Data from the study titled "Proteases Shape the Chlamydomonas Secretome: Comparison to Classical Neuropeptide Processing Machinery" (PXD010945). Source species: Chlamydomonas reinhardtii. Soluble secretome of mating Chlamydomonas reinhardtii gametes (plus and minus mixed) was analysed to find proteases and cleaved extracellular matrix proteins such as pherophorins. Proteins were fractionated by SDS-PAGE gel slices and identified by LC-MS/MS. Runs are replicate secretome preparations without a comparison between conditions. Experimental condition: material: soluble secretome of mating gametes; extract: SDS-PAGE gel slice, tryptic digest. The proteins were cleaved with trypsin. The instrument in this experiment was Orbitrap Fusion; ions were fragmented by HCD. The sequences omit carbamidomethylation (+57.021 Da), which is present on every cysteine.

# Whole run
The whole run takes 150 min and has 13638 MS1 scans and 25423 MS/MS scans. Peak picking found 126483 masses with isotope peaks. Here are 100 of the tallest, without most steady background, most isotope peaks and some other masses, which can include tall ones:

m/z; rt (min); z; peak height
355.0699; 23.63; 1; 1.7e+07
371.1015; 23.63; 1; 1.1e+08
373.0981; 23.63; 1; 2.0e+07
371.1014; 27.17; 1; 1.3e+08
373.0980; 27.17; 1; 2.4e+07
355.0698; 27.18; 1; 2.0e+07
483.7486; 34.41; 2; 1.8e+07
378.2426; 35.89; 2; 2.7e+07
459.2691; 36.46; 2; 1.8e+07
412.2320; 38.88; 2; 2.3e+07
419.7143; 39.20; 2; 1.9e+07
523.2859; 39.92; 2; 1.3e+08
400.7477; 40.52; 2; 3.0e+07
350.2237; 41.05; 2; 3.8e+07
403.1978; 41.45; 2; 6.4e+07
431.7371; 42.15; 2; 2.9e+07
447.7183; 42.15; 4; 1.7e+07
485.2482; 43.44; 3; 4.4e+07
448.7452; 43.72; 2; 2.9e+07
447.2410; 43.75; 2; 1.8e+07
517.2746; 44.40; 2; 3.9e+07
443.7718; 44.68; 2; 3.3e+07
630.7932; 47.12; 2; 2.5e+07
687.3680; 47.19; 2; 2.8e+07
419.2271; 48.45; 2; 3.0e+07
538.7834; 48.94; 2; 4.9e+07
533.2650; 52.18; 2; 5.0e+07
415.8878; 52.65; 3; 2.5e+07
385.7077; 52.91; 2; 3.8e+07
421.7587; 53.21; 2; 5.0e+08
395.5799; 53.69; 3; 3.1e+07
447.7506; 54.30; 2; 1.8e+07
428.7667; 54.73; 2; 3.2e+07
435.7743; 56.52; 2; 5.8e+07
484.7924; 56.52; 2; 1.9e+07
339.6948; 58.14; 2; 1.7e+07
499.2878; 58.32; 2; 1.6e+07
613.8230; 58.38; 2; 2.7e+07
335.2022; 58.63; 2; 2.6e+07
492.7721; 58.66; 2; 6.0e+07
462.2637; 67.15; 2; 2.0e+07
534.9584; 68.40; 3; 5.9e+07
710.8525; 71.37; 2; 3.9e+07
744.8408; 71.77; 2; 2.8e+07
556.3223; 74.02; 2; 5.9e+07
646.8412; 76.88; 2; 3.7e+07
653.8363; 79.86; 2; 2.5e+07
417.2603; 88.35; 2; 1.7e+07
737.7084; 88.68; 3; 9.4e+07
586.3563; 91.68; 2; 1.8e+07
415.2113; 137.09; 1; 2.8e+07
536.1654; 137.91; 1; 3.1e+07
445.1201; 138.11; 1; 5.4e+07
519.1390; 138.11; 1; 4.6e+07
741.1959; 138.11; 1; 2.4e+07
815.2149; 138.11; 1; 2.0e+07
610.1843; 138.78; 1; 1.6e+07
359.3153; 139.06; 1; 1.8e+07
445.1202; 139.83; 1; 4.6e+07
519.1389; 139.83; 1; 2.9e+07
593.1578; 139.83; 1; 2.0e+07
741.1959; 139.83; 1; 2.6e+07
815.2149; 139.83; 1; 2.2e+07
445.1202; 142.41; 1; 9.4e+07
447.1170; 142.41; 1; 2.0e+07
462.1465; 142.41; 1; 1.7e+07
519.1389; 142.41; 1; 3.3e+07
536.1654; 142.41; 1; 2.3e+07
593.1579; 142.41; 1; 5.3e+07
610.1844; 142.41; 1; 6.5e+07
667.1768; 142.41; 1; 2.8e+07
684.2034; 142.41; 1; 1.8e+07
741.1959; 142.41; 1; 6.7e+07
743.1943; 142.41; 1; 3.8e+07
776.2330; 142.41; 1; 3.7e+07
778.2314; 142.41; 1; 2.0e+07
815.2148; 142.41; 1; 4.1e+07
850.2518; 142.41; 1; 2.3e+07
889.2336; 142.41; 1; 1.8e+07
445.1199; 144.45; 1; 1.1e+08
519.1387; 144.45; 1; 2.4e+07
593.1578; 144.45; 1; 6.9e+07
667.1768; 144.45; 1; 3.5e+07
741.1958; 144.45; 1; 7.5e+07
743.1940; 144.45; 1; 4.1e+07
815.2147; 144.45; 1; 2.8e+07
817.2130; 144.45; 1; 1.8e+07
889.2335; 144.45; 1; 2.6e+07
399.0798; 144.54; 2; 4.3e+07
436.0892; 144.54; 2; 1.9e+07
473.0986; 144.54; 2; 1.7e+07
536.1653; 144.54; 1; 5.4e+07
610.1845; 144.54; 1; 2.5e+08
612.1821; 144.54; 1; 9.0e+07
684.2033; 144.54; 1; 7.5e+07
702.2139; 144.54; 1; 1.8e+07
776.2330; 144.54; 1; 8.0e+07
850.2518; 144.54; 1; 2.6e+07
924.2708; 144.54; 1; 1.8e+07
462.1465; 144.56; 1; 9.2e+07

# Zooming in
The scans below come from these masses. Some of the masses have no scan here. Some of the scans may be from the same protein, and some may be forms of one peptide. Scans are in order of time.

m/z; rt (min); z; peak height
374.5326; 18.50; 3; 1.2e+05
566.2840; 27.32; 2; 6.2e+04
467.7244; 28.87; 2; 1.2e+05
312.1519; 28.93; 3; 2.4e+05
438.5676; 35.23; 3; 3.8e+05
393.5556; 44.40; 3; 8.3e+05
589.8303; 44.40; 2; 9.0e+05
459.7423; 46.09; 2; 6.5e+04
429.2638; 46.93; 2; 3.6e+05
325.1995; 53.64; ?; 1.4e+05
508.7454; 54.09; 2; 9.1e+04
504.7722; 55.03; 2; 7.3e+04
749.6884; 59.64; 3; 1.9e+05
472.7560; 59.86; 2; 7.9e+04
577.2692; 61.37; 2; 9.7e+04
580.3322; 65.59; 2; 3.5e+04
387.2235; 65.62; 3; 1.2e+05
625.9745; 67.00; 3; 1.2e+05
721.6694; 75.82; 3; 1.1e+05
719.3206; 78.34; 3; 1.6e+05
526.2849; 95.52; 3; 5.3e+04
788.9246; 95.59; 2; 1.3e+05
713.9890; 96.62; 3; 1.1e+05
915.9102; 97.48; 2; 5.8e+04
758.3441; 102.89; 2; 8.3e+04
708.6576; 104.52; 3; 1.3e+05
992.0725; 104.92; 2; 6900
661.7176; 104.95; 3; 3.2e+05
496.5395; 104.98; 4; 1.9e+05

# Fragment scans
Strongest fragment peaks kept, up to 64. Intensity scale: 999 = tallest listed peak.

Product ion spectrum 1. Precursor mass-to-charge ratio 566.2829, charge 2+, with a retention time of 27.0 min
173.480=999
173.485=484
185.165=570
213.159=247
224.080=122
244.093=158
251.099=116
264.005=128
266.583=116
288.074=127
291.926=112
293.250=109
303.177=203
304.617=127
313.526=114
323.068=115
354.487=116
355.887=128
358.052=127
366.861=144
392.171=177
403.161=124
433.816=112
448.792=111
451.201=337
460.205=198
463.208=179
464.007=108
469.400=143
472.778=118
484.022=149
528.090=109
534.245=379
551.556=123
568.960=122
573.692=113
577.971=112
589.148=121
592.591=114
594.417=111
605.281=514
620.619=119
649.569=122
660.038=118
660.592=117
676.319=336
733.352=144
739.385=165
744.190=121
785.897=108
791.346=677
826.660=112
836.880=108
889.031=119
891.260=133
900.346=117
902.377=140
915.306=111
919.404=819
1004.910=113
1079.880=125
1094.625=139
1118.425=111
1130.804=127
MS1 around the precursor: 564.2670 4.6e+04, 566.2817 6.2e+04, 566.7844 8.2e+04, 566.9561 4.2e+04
Annotated peaks:
a2: 185.17
b2: 213.16
y3: 392.17
y9-H2O++: 451.20
y9++: 460.21
y4: 463.21
y5: 534.25
y6: 605.28
y7: 676.32
y8: 791.35
y9-NH3: 902.38
y9: 919.40
Rank 1: LVQDAAAAGCR
Match confidence: very high, 99%
From: CN hydrolase domain-containing protein (CHLRE_14g609030v5, A0A2K3CX43)

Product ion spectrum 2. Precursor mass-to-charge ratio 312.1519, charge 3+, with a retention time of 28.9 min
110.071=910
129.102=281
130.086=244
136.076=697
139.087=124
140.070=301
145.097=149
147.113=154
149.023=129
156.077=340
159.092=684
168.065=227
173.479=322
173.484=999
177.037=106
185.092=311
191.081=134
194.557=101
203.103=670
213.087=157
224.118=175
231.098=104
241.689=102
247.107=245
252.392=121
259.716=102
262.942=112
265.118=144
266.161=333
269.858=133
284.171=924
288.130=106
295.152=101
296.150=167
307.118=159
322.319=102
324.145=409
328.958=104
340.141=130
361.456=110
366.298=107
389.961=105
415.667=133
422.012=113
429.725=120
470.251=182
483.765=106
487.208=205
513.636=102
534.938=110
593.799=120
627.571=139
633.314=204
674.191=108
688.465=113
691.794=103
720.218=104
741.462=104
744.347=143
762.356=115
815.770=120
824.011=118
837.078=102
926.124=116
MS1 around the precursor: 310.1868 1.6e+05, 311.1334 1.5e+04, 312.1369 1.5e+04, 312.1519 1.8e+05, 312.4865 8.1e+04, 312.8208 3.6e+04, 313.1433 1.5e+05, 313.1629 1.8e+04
Annotated peaks:
imm(H): 110.07
y1-H2O: 129.10
y1-NH3: 130.09
imm(Y): 136.08
a2: 145.10
y1: 147.11
imm(W): 159.09
y2-H2O: 266.16
y2: 284.17
y3: 470.25
YWH internal: 487.21
y4: 633.31
y5-H2O: 744.35
y5: 762.36
Rank 1: ATEYWHK
Match confidence: very high, 99%
From: Aminotransferase class V domain-containing protein (CHLRE_01g005150v5, A8JFY9)

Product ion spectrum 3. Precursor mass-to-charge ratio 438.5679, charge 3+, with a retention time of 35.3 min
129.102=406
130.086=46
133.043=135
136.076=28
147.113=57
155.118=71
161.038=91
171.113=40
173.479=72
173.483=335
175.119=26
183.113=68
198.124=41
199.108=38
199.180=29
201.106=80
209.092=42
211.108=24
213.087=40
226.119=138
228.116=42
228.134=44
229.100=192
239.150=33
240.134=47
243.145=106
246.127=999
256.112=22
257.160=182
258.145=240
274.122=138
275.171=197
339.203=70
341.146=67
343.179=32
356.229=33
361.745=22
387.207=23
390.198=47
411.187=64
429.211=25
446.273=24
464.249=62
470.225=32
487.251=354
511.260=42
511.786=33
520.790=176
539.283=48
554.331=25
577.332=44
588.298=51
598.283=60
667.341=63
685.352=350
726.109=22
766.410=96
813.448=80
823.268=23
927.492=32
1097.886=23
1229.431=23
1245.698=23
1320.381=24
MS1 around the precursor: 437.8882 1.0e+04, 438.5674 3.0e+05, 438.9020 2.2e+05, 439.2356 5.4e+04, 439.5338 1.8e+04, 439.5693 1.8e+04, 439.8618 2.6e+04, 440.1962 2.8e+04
Annotated peaks:
y1-H2O: 129.10
y1-NH3: 130.09
a1: 133.04
y1: 147.11
PT-CO internal: 171.11
PT internal: 199.11
PD internal: 213.09
LN internal: 228.13
NK internal: 243.15
a2: 246.13
b2-H2O: 256.11
y2-H2O: 257.16
y2-NH3: 258.15
b2: 274.12
y2: 275.17
PDQ internal: 341.15
y6++: 343.18
LNK internal: 356.23
b3: 387.21
y3: 390.20
PTPD internal: 411.19
y8++: 464.25
y4-NH3: 470.23
y4: 487.25
b9-H2O++: 511.26
y9-H2O++: 511.79
y9++: 520.79
y10++: 577.33
y5: 588.30
y6-H2O: 667.34
y6: 685.35
y7: 813.45
y8: 927.49
Rank 1: CILNKPTPDQK
Match confidence: very high, 99%
From: Peptidase M24 domain-containing protein (CHLRE_13g604650v5, A8JAW4)

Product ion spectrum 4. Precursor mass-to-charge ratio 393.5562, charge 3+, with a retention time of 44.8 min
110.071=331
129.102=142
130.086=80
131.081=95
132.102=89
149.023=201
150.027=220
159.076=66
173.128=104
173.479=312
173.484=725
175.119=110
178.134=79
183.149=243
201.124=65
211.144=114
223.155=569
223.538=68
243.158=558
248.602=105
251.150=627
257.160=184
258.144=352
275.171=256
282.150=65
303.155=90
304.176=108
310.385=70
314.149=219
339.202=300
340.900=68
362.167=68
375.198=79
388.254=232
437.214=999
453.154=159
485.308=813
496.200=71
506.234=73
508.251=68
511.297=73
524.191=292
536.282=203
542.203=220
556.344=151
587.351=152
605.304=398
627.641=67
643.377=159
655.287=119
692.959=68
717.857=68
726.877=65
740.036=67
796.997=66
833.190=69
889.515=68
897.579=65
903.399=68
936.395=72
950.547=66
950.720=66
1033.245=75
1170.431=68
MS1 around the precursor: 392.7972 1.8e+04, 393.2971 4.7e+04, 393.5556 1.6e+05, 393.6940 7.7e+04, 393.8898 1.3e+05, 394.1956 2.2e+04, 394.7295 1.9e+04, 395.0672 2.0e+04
Annotated peaks:
imm(H): 110.07
y1-H2O: 129.10
y1-NH3: 130.09
SA-CO internal: 131.08
SA internal: 159.08
PL-CO internal: 183.15
PL internal: 211.14
a2: 223.16
y4++: 243.16
b2: 251.15
y2-H2O: 257.16
y2-NH3: 258.14
y2: 275.17
b6-H2O++: 303.16
b3-H2O: 304.18
PLQ internal: 339.20
y3: 388.25
b4: 437.21
y4: 485.31
b5: 536.28
y5: 556.34
b6-H2O: 605.30
y6: 643.38
Rank 1: HIADVSAPLQK
Match confidence: very high, 99%
From: Peptidase M24 domain-containing protein (CHLRE_13g604650v5, A8JAW4)

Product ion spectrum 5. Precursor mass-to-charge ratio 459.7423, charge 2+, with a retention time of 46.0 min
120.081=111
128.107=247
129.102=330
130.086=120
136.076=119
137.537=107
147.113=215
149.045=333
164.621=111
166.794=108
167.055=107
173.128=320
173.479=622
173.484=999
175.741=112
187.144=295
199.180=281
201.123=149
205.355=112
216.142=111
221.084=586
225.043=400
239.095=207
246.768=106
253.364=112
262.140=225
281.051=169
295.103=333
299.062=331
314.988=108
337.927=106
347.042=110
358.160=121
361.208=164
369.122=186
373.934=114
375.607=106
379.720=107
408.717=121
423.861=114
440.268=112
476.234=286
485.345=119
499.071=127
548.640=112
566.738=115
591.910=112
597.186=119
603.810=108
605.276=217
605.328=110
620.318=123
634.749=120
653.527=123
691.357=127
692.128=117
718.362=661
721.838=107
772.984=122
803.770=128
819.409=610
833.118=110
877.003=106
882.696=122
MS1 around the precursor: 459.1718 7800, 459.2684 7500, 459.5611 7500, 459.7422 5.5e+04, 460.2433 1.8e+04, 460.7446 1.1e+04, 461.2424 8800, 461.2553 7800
Annotated peaks:
y1-H2O: 129.10
y1-NH3: 130.09
y1: 147.11
a2: 173.13
b2: 201.12
y2: 262.14
LED internal: 358.16
y3: 361.21
y4: 476.23
y5: 605.28
y6: 718.36
y7: 819.41
Rank 1: VTLEDVDK
Match confidence: very high, 99%
From: Uncharacterized protein (CHLRE_03g176100v5, A8IDY8)

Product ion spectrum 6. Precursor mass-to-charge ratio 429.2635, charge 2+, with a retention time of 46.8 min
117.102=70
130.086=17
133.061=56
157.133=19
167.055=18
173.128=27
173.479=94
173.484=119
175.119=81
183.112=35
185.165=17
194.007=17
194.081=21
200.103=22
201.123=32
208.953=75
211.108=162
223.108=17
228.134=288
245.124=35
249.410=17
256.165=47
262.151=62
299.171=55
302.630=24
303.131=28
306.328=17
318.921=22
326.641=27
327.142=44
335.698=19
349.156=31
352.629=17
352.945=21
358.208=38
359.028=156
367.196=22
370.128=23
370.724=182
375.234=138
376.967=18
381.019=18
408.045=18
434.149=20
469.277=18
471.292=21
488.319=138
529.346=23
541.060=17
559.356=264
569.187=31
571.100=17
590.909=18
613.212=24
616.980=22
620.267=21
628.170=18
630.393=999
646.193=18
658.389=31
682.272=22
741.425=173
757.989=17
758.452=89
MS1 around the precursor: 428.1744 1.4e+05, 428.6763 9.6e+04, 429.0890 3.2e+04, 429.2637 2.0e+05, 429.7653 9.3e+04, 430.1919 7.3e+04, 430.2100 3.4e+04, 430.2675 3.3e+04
Annotated peaks:
LS-CO internal: 173.13
y1: 175.12
LS-H2O internal: 183.11
QA internal: 200.10
LS internal: 201.12
b2-NH3: 211.11
b2: 228.13
y2-NH3: 245.12
AAL internal: 256.17
y2: 262.15
b3: 299.17
y3-NH3: 358.21
y7-H2O++: 370.72
y3: 375.23
y4-NH3: 471.29
y4: 488.32
y5: 559.36
y6: 630.39
y7-NH3: 741.43
y7: 758.45
Rank 1: VQAALLSR
Match confidence: very high, 99%
From: Nudix hydrolase domain-containing protein (CHLRE_08g381800v5, A0A2K3DI36)

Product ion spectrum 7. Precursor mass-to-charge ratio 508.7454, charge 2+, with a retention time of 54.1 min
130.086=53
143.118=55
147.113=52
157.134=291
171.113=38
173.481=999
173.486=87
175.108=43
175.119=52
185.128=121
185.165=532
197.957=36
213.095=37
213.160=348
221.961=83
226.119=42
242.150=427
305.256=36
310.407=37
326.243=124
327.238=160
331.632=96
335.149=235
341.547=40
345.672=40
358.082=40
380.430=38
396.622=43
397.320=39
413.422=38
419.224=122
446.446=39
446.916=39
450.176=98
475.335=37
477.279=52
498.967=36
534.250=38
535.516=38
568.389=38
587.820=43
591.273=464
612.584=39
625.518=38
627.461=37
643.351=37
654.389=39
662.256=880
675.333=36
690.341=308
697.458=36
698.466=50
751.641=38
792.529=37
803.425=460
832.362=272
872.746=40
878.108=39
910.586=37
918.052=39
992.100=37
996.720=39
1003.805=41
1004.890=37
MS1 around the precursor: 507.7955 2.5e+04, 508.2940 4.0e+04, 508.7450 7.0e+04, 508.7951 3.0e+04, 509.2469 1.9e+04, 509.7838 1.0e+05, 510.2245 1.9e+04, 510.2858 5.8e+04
Annotated peaks:
a2: 157.13
y1: 175.12
b2: 185.13
b3: 242.15
y5++: 331.63
y2: 335.15
y3: 450.18
y5: 662.26
y7: 832.36
Rank 1: ALGLPDDCR
Match confidence: very high, 99%
From: GTP cyclohydrolase II (CHLRE_09g393900v5, A0A2K3DDB1)

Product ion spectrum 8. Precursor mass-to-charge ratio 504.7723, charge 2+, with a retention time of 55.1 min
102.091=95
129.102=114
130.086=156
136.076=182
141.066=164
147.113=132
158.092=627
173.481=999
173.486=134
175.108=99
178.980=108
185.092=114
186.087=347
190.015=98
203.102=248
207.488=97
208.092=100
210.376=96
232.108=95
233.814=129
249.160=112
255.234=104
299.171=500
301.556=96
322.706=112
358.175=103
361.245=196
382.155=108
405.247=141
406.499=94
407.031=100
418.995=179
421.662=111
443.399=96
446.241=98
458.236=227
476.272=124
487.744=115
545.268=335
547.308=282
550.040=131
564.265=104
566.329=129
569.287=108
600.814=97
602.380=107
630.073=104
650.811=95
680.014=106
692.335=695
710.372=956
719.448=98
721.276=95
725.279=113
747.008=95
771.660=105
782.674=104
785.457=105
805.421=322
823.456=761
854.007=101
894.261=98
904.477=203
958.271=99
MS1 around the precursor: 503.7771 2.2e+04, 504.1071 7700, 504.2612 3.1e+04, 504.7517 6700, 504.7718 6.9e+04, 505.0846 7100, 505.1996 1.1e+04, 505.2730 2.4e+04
Annotated peaks:
y1-H2O: 129.10
y1-NH3: 130.09
imm(Y): 136.08
y1: 147.11
a2: 158.09
b2: 186.09
b3: 299.17
y3: 361.25
y4: 476.27
y5: 547.31
y6: 710.37
y7: 823.46
Rank 1: NALYADTLK
Match confidence: very high, 99%
From: 26S proteasome regulatory subunit RPN7 (CHLRE_13g581450v5, A0A2K3D0E5)
Further peaks fit a co-eluting peptide: TTIFSPEGR (2+, m/z 504.26): b2 203.10, y4 458.24, y5 545.27, y6 692.34, y7 805.42

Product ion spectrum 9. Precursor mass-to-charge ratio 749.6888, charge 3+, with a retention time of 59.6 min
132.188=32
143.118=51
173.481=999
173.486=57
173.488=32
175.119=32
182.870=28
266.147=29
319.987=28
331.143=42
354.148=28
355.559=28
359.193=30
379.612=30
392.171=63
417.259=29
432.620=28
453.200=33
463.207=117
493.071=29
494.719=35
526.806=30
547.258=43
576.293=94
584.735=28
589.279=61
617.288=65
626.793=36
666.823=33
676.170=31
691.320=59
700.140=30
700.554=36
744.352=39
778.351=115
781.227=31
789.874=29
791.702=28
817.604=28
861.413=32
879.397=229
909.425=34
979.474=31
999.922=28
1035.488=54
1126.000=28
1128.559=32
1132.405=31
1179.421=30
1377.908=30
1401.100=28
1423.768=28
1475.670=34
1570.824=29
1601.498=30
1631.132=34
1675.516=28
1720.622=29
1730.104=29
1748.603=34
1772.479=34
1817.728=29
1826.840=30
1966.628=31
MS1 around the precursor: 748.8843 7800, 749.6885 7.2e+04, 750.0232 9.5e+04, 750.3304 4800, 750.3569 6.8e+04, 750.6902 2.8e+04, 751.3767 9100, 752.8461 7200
Annotated peaks:
a2: 143.12
y1: 175.12
b3: 331.14
TTGV internal: 359.19
y3: 392.17
y4: 463.21
b10-H2O++: 547.26
y5: 576.29
y6: 691.32
y7: 778.35
y8: 879.40
b8: 909.43
y10: 1035.49
Rank 1: AVCVVHNETTTGVTSDIAGCR
Match confidence: very high, 99%
From: Aminotransferase class V domain-containing protein (CHLRE_01g005150v5, A8JFY9)

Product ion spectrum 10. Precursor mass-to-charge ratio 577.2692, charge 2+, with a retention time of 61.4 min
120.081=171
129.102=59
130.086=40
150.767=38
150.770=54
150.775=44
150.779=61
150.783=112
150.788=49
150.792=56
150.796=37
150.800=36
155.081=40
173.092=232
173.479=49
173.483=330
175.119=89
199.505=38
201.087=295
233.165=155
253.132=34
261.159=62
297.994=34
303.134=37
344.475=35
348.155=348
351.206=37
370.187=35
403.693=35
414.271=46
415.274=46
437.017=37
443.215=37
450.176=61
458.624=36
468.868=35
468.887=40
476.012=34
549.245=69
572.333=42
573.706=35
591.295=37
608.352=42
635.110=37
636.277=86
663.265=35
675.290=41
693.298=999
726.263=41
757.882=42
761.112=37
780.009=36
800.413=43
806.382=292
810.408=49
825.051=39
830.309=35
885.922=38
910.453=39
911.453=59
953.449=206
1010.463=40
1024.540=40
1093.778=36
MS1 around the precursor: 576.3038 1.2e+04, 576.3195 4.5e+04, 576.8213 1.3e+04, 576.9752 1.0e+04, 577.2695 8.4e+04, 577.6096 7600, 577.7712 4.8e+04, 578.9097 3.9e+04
Annotated peaks:
imm(F): 120.08
a2: 173.09
y1: 175.12
b2: 201.09
FL-CO internal: 233.17
FL internal: 261.16
b3: 348.16
y7++: 403.69
y3: 450.18
y4: 549.25
y5: 636.28
y6-H2O: 675.29
y6: 693.30
y7: 806.38
y8: 953.45
Rank 1: AEFLGSVCDR
Match confidence: very high, 99%
From: 26S proteasome regulatory subunit RPN7 (CHLRE_13g581450v5, A0A2K3D0E5)

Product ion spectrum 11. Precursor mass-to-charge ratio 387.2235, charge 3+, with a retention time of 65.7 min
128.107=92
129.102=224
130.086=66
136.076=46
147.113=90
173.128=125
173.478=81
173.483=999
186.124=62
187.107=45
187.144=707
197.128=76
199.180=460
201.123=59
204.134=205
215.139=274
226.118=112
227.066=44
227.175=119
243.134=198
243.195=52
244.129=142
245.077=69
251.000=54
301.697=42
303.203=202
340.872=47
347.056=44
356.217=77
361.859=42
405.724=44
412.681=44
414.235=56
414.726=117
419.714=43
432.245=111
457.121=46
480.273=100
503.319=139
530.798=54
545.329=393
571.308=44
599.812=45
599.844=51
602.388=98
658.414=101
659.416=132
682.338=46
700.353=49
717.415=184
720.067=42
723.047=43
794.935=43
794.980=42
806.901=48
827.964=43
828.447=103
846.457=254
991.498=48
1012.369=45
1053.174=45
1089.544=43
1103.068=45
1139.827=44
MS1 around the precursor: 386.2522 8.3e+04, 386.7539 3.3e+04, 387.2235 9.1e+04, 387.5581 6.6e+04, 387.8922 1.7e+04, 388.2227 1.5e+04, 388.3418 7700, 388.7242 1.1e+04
Relative to scan 5, the neutral mass is about 241.18 Da heavier. Shared peaks include that scan's b2 and y1. Shifted by that mass: scan 5's y2 to 503.32 (y4 here), y3 to 602.39 (y5 here), y4 to 717.42 (y6 here), y5 to 846.46 (y7 here).
Annotated peaks:
y1-H2O: 129.10
y1-NH3: 130.09
y1: 147.11
a2: 173.13
b2: 201.12
y5++: 301.70
y7-H2O++: 414.73
y8++: 480.27
y4: 503.32
y9++: 530.80
y5: 602.39
y6: 717.42
y7-H2O: 828.45
y7: 846.46
Rank 1: VTLEDVDKLK
Match confidence: very high, 99%
From: Uncharacterized protein (CHLRE_03g176100v5, A8IDY8)

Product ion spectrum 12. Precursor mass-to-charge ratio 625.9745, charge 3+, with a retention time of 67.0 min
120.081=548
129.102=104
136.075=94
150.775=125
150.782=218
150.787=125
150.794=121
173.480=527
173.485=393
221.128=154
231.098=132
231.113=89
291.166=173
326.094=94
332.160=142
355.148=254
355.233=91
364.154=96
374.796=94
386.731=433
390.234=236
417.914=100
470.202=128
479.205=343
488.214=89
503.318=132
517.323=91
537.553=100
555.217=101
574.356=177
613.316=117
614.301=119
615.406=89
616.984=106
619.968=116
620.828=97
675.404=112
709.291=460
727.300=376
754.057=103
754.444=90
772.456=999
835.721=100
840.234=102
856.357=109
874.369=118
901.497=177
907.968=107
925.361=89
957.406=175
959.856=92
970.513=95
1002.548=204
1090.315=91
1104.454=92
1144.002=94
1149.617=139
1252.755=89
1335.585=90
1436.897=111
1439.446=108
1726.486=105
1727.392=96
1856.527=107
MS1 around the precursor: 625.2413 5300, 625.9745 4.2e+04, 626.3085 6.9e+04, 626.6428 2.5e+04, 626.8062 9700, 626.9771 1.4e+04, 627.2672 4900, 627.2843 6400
Annotated peaks:
imm(F): 120.08
y1-H2O: 129.10
TE internal: 231.10
y3: 291.17
b8-H2O++: 355.15
b8++: 364.15
y8++: 386.73
y4: 390.23
b10-H2O++: 479.21
b10++: 488.21
y5: 503.32
b6: 555.22
y6: 574.36
precursor-H2O+++: 619.97
y7: 675.40
b8-H2O: 709.29
b8: 727.30
y8-H2O: 754.44
y8: 772.46
b9-H2O: 856.36
b9: 874.37
y9: 901.50
b10-H2O: 957.41
y10: 1002.55
b11: 1104.45
y11: 1149.62
Rank 1: HSTDGGATFTEPTAIVSGK
Match confidence: very high, 99%
From: GTP cyclohydrolase II (CHLRE_09g393900v5, A0A2K3DDB1)

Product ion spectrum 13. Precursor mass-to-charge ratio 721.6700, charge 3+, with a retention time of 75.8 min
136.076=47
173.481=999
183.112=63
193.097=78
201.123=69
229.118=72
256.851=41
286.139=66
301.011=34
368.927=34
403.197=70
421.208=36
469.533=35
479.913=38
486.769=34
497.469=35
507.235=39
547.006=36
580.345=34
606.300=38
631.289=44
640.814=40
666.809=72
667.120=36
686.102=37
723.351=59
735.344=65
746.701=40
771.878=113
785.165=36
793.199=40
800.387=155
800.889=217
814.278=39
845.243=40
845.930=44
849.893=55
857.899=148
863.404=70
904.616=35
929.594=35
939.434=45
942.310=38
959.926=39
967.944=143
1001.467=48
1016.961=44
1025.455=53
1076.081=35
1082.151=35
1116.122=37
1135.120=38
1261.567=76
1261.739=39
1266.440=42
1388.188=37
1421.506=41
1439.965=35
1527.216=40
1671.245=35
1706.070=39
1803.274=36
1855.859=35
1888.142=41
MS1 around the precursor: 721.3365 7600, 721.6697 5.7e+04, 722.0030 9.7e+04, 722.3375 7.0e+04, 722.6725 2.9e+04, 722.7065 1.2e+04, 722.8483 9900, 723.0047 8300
Annotated peaks:
imm(Y): 136.08
a2: 201.12
b2: 229.12
b3: 286.14
y4: 507.24
y5: 606.30
y10++: 631.29
y11++: 666.81
y12++: 723.35
y6: 735.34
y13++: 771.88
y14++: 800.39
y14++ 13C: 800.89
y15++: 857.90
y7: 863.40
y16++: 939.43
y17++: 967.94
y18++: 1025.46
y10: 1261.57
Rank 1: LDGYDGPIAFNHQEVTACR
Match confidence: very high, 99%
From: Nudix hydrolase domain-containing protein (CHLRE_08g381800v5, A0A2K3DI36)

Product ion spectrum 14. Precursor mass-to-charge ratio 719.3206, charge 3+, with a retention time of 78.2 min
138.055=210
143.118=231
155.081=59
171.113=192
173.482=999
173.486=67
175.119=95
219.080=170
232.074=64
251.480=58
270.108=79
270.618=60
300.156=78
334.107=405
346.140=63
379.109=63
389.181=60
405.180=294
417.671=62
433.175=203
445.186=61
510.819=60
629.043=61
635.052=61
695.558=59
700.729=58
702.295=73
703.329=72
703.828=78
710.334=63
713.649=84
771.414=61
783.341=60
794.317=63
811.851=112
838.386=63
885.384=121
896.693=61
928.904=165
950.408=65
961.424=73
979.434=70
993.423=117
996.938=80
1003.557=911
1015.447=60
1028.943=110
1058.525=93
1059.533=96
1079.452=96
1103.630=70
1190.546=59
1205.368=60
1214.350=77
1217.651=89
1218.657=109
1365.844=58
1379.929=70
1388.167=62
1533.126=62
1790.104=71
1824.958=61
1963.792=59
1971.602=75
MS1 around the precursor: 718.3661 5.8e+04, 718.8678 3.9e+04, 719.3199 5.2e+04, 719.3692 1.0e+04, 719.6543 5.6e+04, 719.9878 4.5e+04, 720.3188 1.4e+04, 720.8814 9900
Annotated peaks:
a2: 143.12
b2: 171.11
b3: 300.16
y3-H2O: 405.18
GCNL internal: 445.19
y12++: 703.33
y12++ 13C: 703.83
precursor-NH3+++: 713.65
y13++: 783.34
y6: 794.32
y14++: 811.85
y15++: 885.38
y16++: 928.90
y8: 950.41
y17-CH4SO++: 961.42
y17++: 993.42
y18-CH4SO++: 996.94
y9-CH4SO: 1015.45
y18++: 1028.94
y9: 1079.45
Rank 1: VAESFGCNLVEGVM(ox)SHEM(ox)K
Match confidence: very high, 99%
From: Peptidase M24 domain-containing protein (CHLRE_13g604650v5, A8JAW4)
Further peaks fit a co-eluting peptide: AM(ox)DVPYQVELVR (2+, m/z 718.37): y1 175.12, b2 219.08, b3 334.11, b4 433.18, y8 1003.56, y10 1217.65

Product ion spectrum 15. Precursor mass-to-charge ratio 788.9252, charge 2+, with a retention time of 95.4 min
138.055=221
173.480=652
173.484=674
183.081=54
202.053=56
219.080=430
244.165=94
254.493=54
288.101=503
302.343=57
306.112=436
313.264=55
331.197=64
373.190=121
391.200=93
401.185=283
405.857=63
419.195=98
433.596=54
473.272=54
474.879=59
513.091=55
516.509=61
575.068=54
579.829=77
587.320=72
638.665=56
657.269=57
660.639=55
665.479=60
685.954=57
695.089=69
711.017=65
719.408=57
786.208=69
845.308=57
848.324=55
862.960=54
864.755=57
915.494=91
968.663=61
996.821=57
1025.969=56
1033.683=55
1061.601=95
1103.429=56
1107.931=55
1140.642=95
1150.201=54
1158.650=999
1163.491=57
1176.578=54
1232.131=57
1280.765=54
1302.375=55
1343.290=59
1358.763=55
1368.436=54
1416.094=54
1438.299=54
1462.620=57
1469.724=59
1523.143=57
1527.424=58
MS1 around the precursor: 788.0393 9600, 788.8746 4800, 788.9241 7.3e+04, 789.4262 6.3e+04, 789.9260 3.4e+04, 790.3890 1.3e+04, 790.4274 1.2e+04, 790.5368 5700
Annotated peaks:
b2: 219.08
y2: 244.17
b3-H2O: 288.10
b3: 306.11
y3: 331.20
a4: 391.20
b4-H2O: 401.19
b4: 419.20
y5: 473.27
y12++: 579.83
PTGLAF internal: 587.32
y7: 719.41
y11: 1061.60
y12-H2O: 1140.64
y12: 1158.65
y14: 1358.76
Rank 1: AM(ox)SLPTGLAFVAASPK
Match confidence: very high, 99%
From: Aminotransferase class V domain-containing protein (CHLRE_01g005150v5, A8JFY9)

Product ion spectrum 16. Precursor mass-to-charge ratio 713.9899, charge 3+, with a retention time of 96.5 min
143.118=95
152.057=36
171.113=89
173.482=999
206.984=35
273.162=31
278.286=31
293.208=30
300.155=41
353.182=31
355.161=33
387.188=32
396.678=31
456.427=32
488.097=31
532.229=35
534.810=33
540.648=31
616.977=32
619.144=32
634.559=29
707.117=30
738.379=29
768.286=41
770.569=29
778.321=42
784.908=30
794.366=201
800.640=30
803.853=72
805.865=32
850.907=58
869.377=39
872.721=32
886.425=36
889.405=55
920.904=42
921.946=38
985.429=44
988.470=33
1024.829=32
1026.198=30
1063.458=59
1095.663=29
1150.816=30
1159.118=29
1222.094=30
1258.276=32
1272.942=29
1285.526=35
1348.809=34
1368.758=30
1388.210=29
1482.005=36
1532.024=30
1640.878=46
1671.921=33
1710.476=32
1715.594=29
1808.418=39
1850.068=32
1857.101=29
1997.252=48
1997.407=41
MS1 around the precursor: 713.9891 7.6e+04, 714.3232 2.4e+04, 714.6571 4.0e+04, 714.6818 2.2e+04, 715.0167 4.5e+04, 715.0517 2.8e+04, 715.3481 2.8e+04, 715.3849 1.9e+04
Compared with scan 14, the neutral mass is about 15.99 Da lighter. The peaks in common include that scan's b2 and b3. Shifted by that mass, divided by the ion's charge: scan 14's y6 to 778.32, y9 to 1063.46, y14++ to 803.85, y16++ to 920.90, y17++ to 985.43.
Annotated peaks:
a2: 143.12
b2: 171.11
b3: 300.16
b4: 387.19
y9++: 532.23
y6: 778.32
y14++: 803.85
y16++: 920.90
y17++: 985.43
y9: 1063.46
Rank 1: VAESFGCNLVEGVMSHEM(ox)K
Match confidence: low, 50%
Competing matches: VAESFGCNLVEGVM(ox)SHEMK (low, 40%)
The fragments leave the site open.
From: Peptidase M24 domain-containing protein (CHLRE_13g604650v5, A8JAW4)

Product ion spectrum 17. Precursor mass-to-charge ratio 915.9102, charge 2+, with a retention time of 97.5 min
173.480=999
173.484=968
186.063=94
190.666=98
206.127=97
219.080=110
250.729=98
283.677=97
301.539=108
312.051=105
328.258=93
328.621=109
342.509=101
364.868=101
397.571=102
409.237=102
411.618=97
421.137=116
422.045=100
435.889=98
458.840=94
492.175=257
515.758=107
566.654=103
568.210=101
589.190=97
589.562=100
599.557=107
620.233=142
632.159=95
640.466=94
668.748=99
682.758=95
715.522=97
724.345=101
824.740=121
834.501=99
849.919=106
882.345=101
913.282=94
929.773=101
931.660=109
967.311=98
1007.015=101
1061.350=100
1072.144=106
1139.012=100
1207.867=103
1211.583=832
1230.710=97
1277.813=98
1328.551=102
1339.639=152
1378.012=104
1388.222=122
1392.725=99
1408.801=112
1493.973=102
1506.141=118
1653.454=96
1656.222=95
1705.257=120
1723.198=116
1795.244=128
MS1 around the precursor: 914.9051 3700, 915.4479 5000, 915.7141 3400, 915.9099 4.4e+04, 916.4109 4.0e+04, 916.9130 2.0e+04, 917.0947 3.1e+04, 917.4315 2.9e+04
Annotated peaks:
b4: 421.14
b5: 492.18
b6: 620.23
y9: 1211.58
y10: 1339.64
Rank 1: SDM(ox)AAQPQDYTVWFR
Match confidence: low, 60%
From: Nudix hydrolase domain-containing protein (CHLRE_08g381800v5, A0A2K3DI36), if the peptide is right

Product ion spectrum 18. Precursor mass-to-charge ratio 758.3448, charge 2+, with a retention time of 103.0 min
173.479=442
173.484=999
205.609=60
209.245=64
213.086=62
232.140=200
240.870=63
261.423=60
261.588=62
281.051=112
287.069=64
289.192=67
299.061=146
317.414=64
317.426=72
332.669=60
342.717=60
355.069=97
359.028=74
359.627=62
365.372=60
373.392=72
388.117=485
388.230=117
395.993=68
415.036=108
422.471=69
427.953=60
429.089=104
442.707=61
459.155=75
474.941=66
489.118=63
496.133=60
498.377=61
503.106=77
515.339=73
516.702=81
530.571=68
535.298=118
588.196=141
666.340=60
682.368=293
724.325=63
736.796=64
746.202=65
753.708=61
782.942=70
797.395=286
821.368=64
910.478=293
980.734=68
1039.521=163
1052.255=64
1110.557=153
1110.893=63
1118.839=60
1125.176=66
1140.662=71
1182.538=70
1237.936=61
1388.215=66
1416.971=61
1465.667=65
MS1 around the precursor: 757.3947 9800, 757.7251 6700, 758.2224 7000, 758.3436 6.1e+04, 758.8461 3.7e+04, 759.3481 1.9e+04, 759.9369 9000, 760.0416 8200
Annotated peaks:
y2: 232.14
b3-H2O: 388.12
y4: 388.23
b4-H2O: 459.16
y5: 535.30
b5-H2O: 588.20
y6: 682.37
y7: 797.40
y8: 910.48
y9: 1039.52
y10: 1110.56
Rank 1: EEM(ox)AELDFFGVGR
Match confidence: very high, 99%
From: Nudix hydrolase domain-containing protein (CHLRE_08g381800v5, A0A2K3DI36)

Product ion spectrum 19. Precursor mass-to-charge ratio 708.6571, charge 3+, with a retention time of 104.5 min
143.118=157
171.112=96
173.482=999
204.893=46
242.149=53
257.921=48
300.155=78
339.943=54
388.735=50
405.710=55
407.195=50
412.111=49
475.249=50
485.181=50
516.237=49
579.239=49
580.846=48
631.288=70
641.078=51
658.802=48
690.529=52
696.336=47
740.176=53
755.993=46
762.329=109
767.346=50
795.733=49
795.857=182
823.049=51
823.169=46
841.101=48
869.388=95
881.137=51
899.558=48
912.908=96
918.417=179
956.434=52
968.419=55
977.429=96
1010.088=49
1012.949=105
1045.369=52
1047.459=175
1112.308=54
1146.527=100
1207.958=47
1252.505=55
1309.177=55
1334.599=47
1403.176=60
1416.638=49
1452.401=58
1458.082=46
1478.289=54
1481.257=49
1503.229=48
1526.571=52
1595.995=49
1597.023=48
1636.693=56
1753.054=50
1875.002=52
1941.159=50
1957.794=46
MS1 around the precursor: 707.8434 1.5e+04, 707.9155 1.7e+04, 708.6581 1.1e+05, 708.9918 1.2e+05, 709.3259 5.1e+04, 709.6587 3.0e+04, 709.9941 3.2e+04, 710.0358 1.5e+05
Compared with scan 14, the neutral mass is about 31.99 Da lighter. Shared peaks include scan 14's b2 and b3. Shifted by that mass, divided by the ion's charge: scan 14's y6 to 762.33, y8 to 918.42, y9 to 1047.46, y13++ to 767.35, y14++ to 795.86.
Annotated peaks:
a2: 143.12
b2: 171.11
b3: 300.16
y3: 407.20
MSHE internal: 485.18
y5: 631.29
y6: 762.33
y13++: 767.35
y14++: 795.86
y15++: 869.39
y16++: 912.91
y8: 918.42
y17-H2O++: 968.42
y17++: 977.43
y18++: 1012.95
y9: 1047.46
y10: 1146.53
Rank 1: VAESFGCNLVEGVMSHEMK
Match confidence: very high, 99%
From: Peptidase M24 domain-containing protein (CHLRE_13g604650v5, A8JAW4)

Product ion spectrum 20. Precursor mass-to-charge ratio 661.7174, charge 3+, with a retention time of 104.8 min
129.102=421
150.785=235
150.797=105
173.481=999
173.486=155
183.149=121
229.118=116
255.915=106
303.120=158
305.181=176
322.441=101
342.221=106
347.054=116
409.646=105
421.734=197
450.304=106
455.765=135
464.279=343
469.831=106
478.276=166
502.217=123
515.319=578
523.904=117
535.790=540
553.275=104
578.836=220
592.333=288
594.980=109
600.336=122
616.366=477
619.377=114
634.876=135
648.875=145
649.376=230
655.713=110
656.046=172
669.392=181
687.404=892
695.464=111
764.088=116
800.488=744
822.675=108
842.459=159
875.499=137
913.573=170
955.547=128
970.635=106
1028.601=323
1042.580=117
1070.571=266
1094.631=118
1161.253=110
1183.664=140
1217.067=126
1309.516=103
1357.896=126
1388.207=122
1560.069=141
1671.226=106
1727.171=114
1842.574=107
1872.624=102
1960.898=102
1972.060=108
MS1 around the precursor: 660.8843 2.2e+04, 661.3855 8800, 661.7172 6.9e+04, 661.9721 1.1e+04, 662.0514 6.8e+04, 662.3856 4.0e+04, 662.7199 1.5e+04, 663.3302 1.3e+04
Annotated peaks:
y1-H2O: 129.10
VE internal: 229.12
y3: 305.18
b7++: 421.73
b8++: 478.28
EDKE internal: 502.22
y5: 515.32
b9++: 535.79
b10++: 592.33
b5: 600.34
y6: 616.37
y12-NH3++: 619.38
b11++: 648.88
b11++ 13C: 649.38
precursor-H2O+++: 655.71
precursor-NH3+++: 656.05
y7-H2O: 669.39
y7: 687.40
y8: 800.49
b7: 842.46
y9: 913.57
b8: 955.55
y10: 1028.60
a9: 1042.58
b9: 1070.57
b10: 1183.66
Rank 1: KVEDKEILDLLATPISAK
Match confidence: very high, 99%
From: Peptidase M24 domain-containing protein (CHLRE_13g604650v5, A8JAW4)

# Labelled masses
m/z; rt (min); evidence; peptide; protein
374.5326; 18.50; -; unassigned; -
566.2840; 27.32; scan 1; LVQDAAAAGCR; CN hydrolase domain-containing protein (A0A2K3CX43)
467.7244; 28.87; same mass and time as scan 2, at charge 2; ATEYWHK; Aminotransferase class V domain-containing protein (A8JFY9)
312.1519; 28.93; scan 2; ATEYWHK; Aminotransferase class V domain-containing protein (A8JFY9)
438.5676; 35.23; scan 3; CILNKPTPDQK; Peptidase M24 domain-containing protein (A8JAW4)
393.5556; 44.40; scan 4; HIADVSAPLQK; Peptidase M24 domain-containing protein (A8JAW4)
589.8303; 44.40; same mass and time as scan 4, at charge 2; HIADVSAPLQK; Peptidase M24 domain-containing protein (A8JAW4)
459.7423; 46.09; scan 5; VTLEDVDK; Uncharacterized protein (A8IDY8)
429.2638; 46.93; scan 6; VQAALLSR; Nudix hydrolase domain-containing protein (A0A2K3DI36)
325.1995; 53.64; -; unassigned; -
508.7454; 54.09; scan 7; ALGLPDDCR; GTP cyclohydrolase II (A0A2K3DDB1)
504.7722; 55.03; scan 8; NALYADTLK; 26S proteasome regulatory subunit RPN7 (A0A2K3D0E5)
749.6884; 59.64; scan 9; AVCVVHNETTTGVTSDIAGCR; Aminotransferase class V domain-containing protein (A8JFY9)
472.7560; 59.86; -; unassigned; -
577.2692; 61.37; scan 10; AEFLGSVCDR; 26S proteasome regulatory subunit RPN7 (A0A2K3D0E5)
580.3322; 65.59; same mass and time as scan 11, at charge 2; VTLEDVDKLK; Uncharacterized protein (A8IDY8)
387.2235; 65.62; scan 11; VTLEDVDKLK; Uncharacterized protein (A8IDY8)
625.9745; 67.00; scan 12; HSTDGGATFTEPTAIVSGK; GTP cyclohydrolase II (A0A2K3DDB1)
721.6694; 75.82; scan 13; LDGYDGPIAFNHQEVTACR; Nudix hydrolase domain-containing protein (A0A2K3DI36)
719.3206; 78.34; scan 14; VAESFGCNLVEGVM(ox)SHEM(ox)K; Peptidase M24 domain-containing protein (A8JAW4)
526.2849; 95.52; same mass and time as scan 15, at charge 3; AM(ox)SLPTGLAFVAASPK; Aminotransferase class V domain-containing protein (A8JFY9)
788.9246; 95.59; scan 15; AM(ox)SLPTGLAFVAASPK; Aminotransferase class V domain-containing protein (A8JFY9)
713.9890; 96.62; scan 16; VAESFGCNLVEGVMSHEM(ox)K (site uncertain); Peptidase M24 domain-containing protein (A8JAW4)
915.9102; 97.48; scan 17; SDM(ox)AAQPQDYTVWFR (uncertain); Nudix hydrolase domain-containing protein (A0A2K3DI36), if the peptide is right
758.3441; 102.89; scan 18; EEM(ox)AELDFFGVGR; Nudix hydrolase domain-containing protein (A0A2K3DI36)
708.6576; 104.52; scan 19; VAESFGCNLVEGVMSHEMK; Peptidase M24 domain-containing protein (A8JAW4)
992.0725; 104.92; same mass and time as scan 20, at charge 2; KVEDKEILDLLATPISAK; Peptidase M24 domain-containing protein (A8JAW4)
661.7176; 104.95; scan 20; KVEDKEILDLLATPISAK; Peptidase M24 domain-containing protein (A8JAW4)
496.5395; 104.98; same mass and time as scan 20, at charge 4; KVEDKEILDLLATPISAK; Peptidase M24 domain-containing protein (A8JAW4)

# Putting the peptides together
- Scans 2, 9 and 15: 3 peptides of Aminotransferase class V domain-containing protein (CHLRE_01g005150v5, A8JFY9). These scans cover residues 183-203, 245-260 and 429-435 of its 448 residues.
- Scans 3, 4, 14, 16, 19 and 20: 4 peptides of Peptidase M24 domain-containing protein (CHLRE_13g604650v5, A8JAW4). These scans cover residues 159-188, 197-207 and 352-369 of its 387 residues.
- Scans 5 and 11: 2 peptides of Uncharacterized protein (CHLRE_03g176100v5, A8IDY8). These scans cover residues 2-11 of its 254 residues.
- Scans 6, 13 and 18: 3 peptides of Nudix hydrolase domain-containing protein (CHLRE_08g381800v5, A0A2K3DI36). These scans cover residues 2-9, 145-163 and 187-199 of its 200 residues. Scan 17 may belong here too.
- Scans 7 and 12: 2 peptides of GTP cyclohydrolase II (CHLRE_09g393900v5, A0A2K3DDB1). These scans cover residues 105-123 and 204-212 of its 456 residues.
- Scans 8 and 10: 2 peptides of 26S proteasome regulatory subunit RPN7 (CHLRE_13g581450v5, A0A2K3D0E5). These scans cover residues 103-112 and 358-366 of its 385 residues.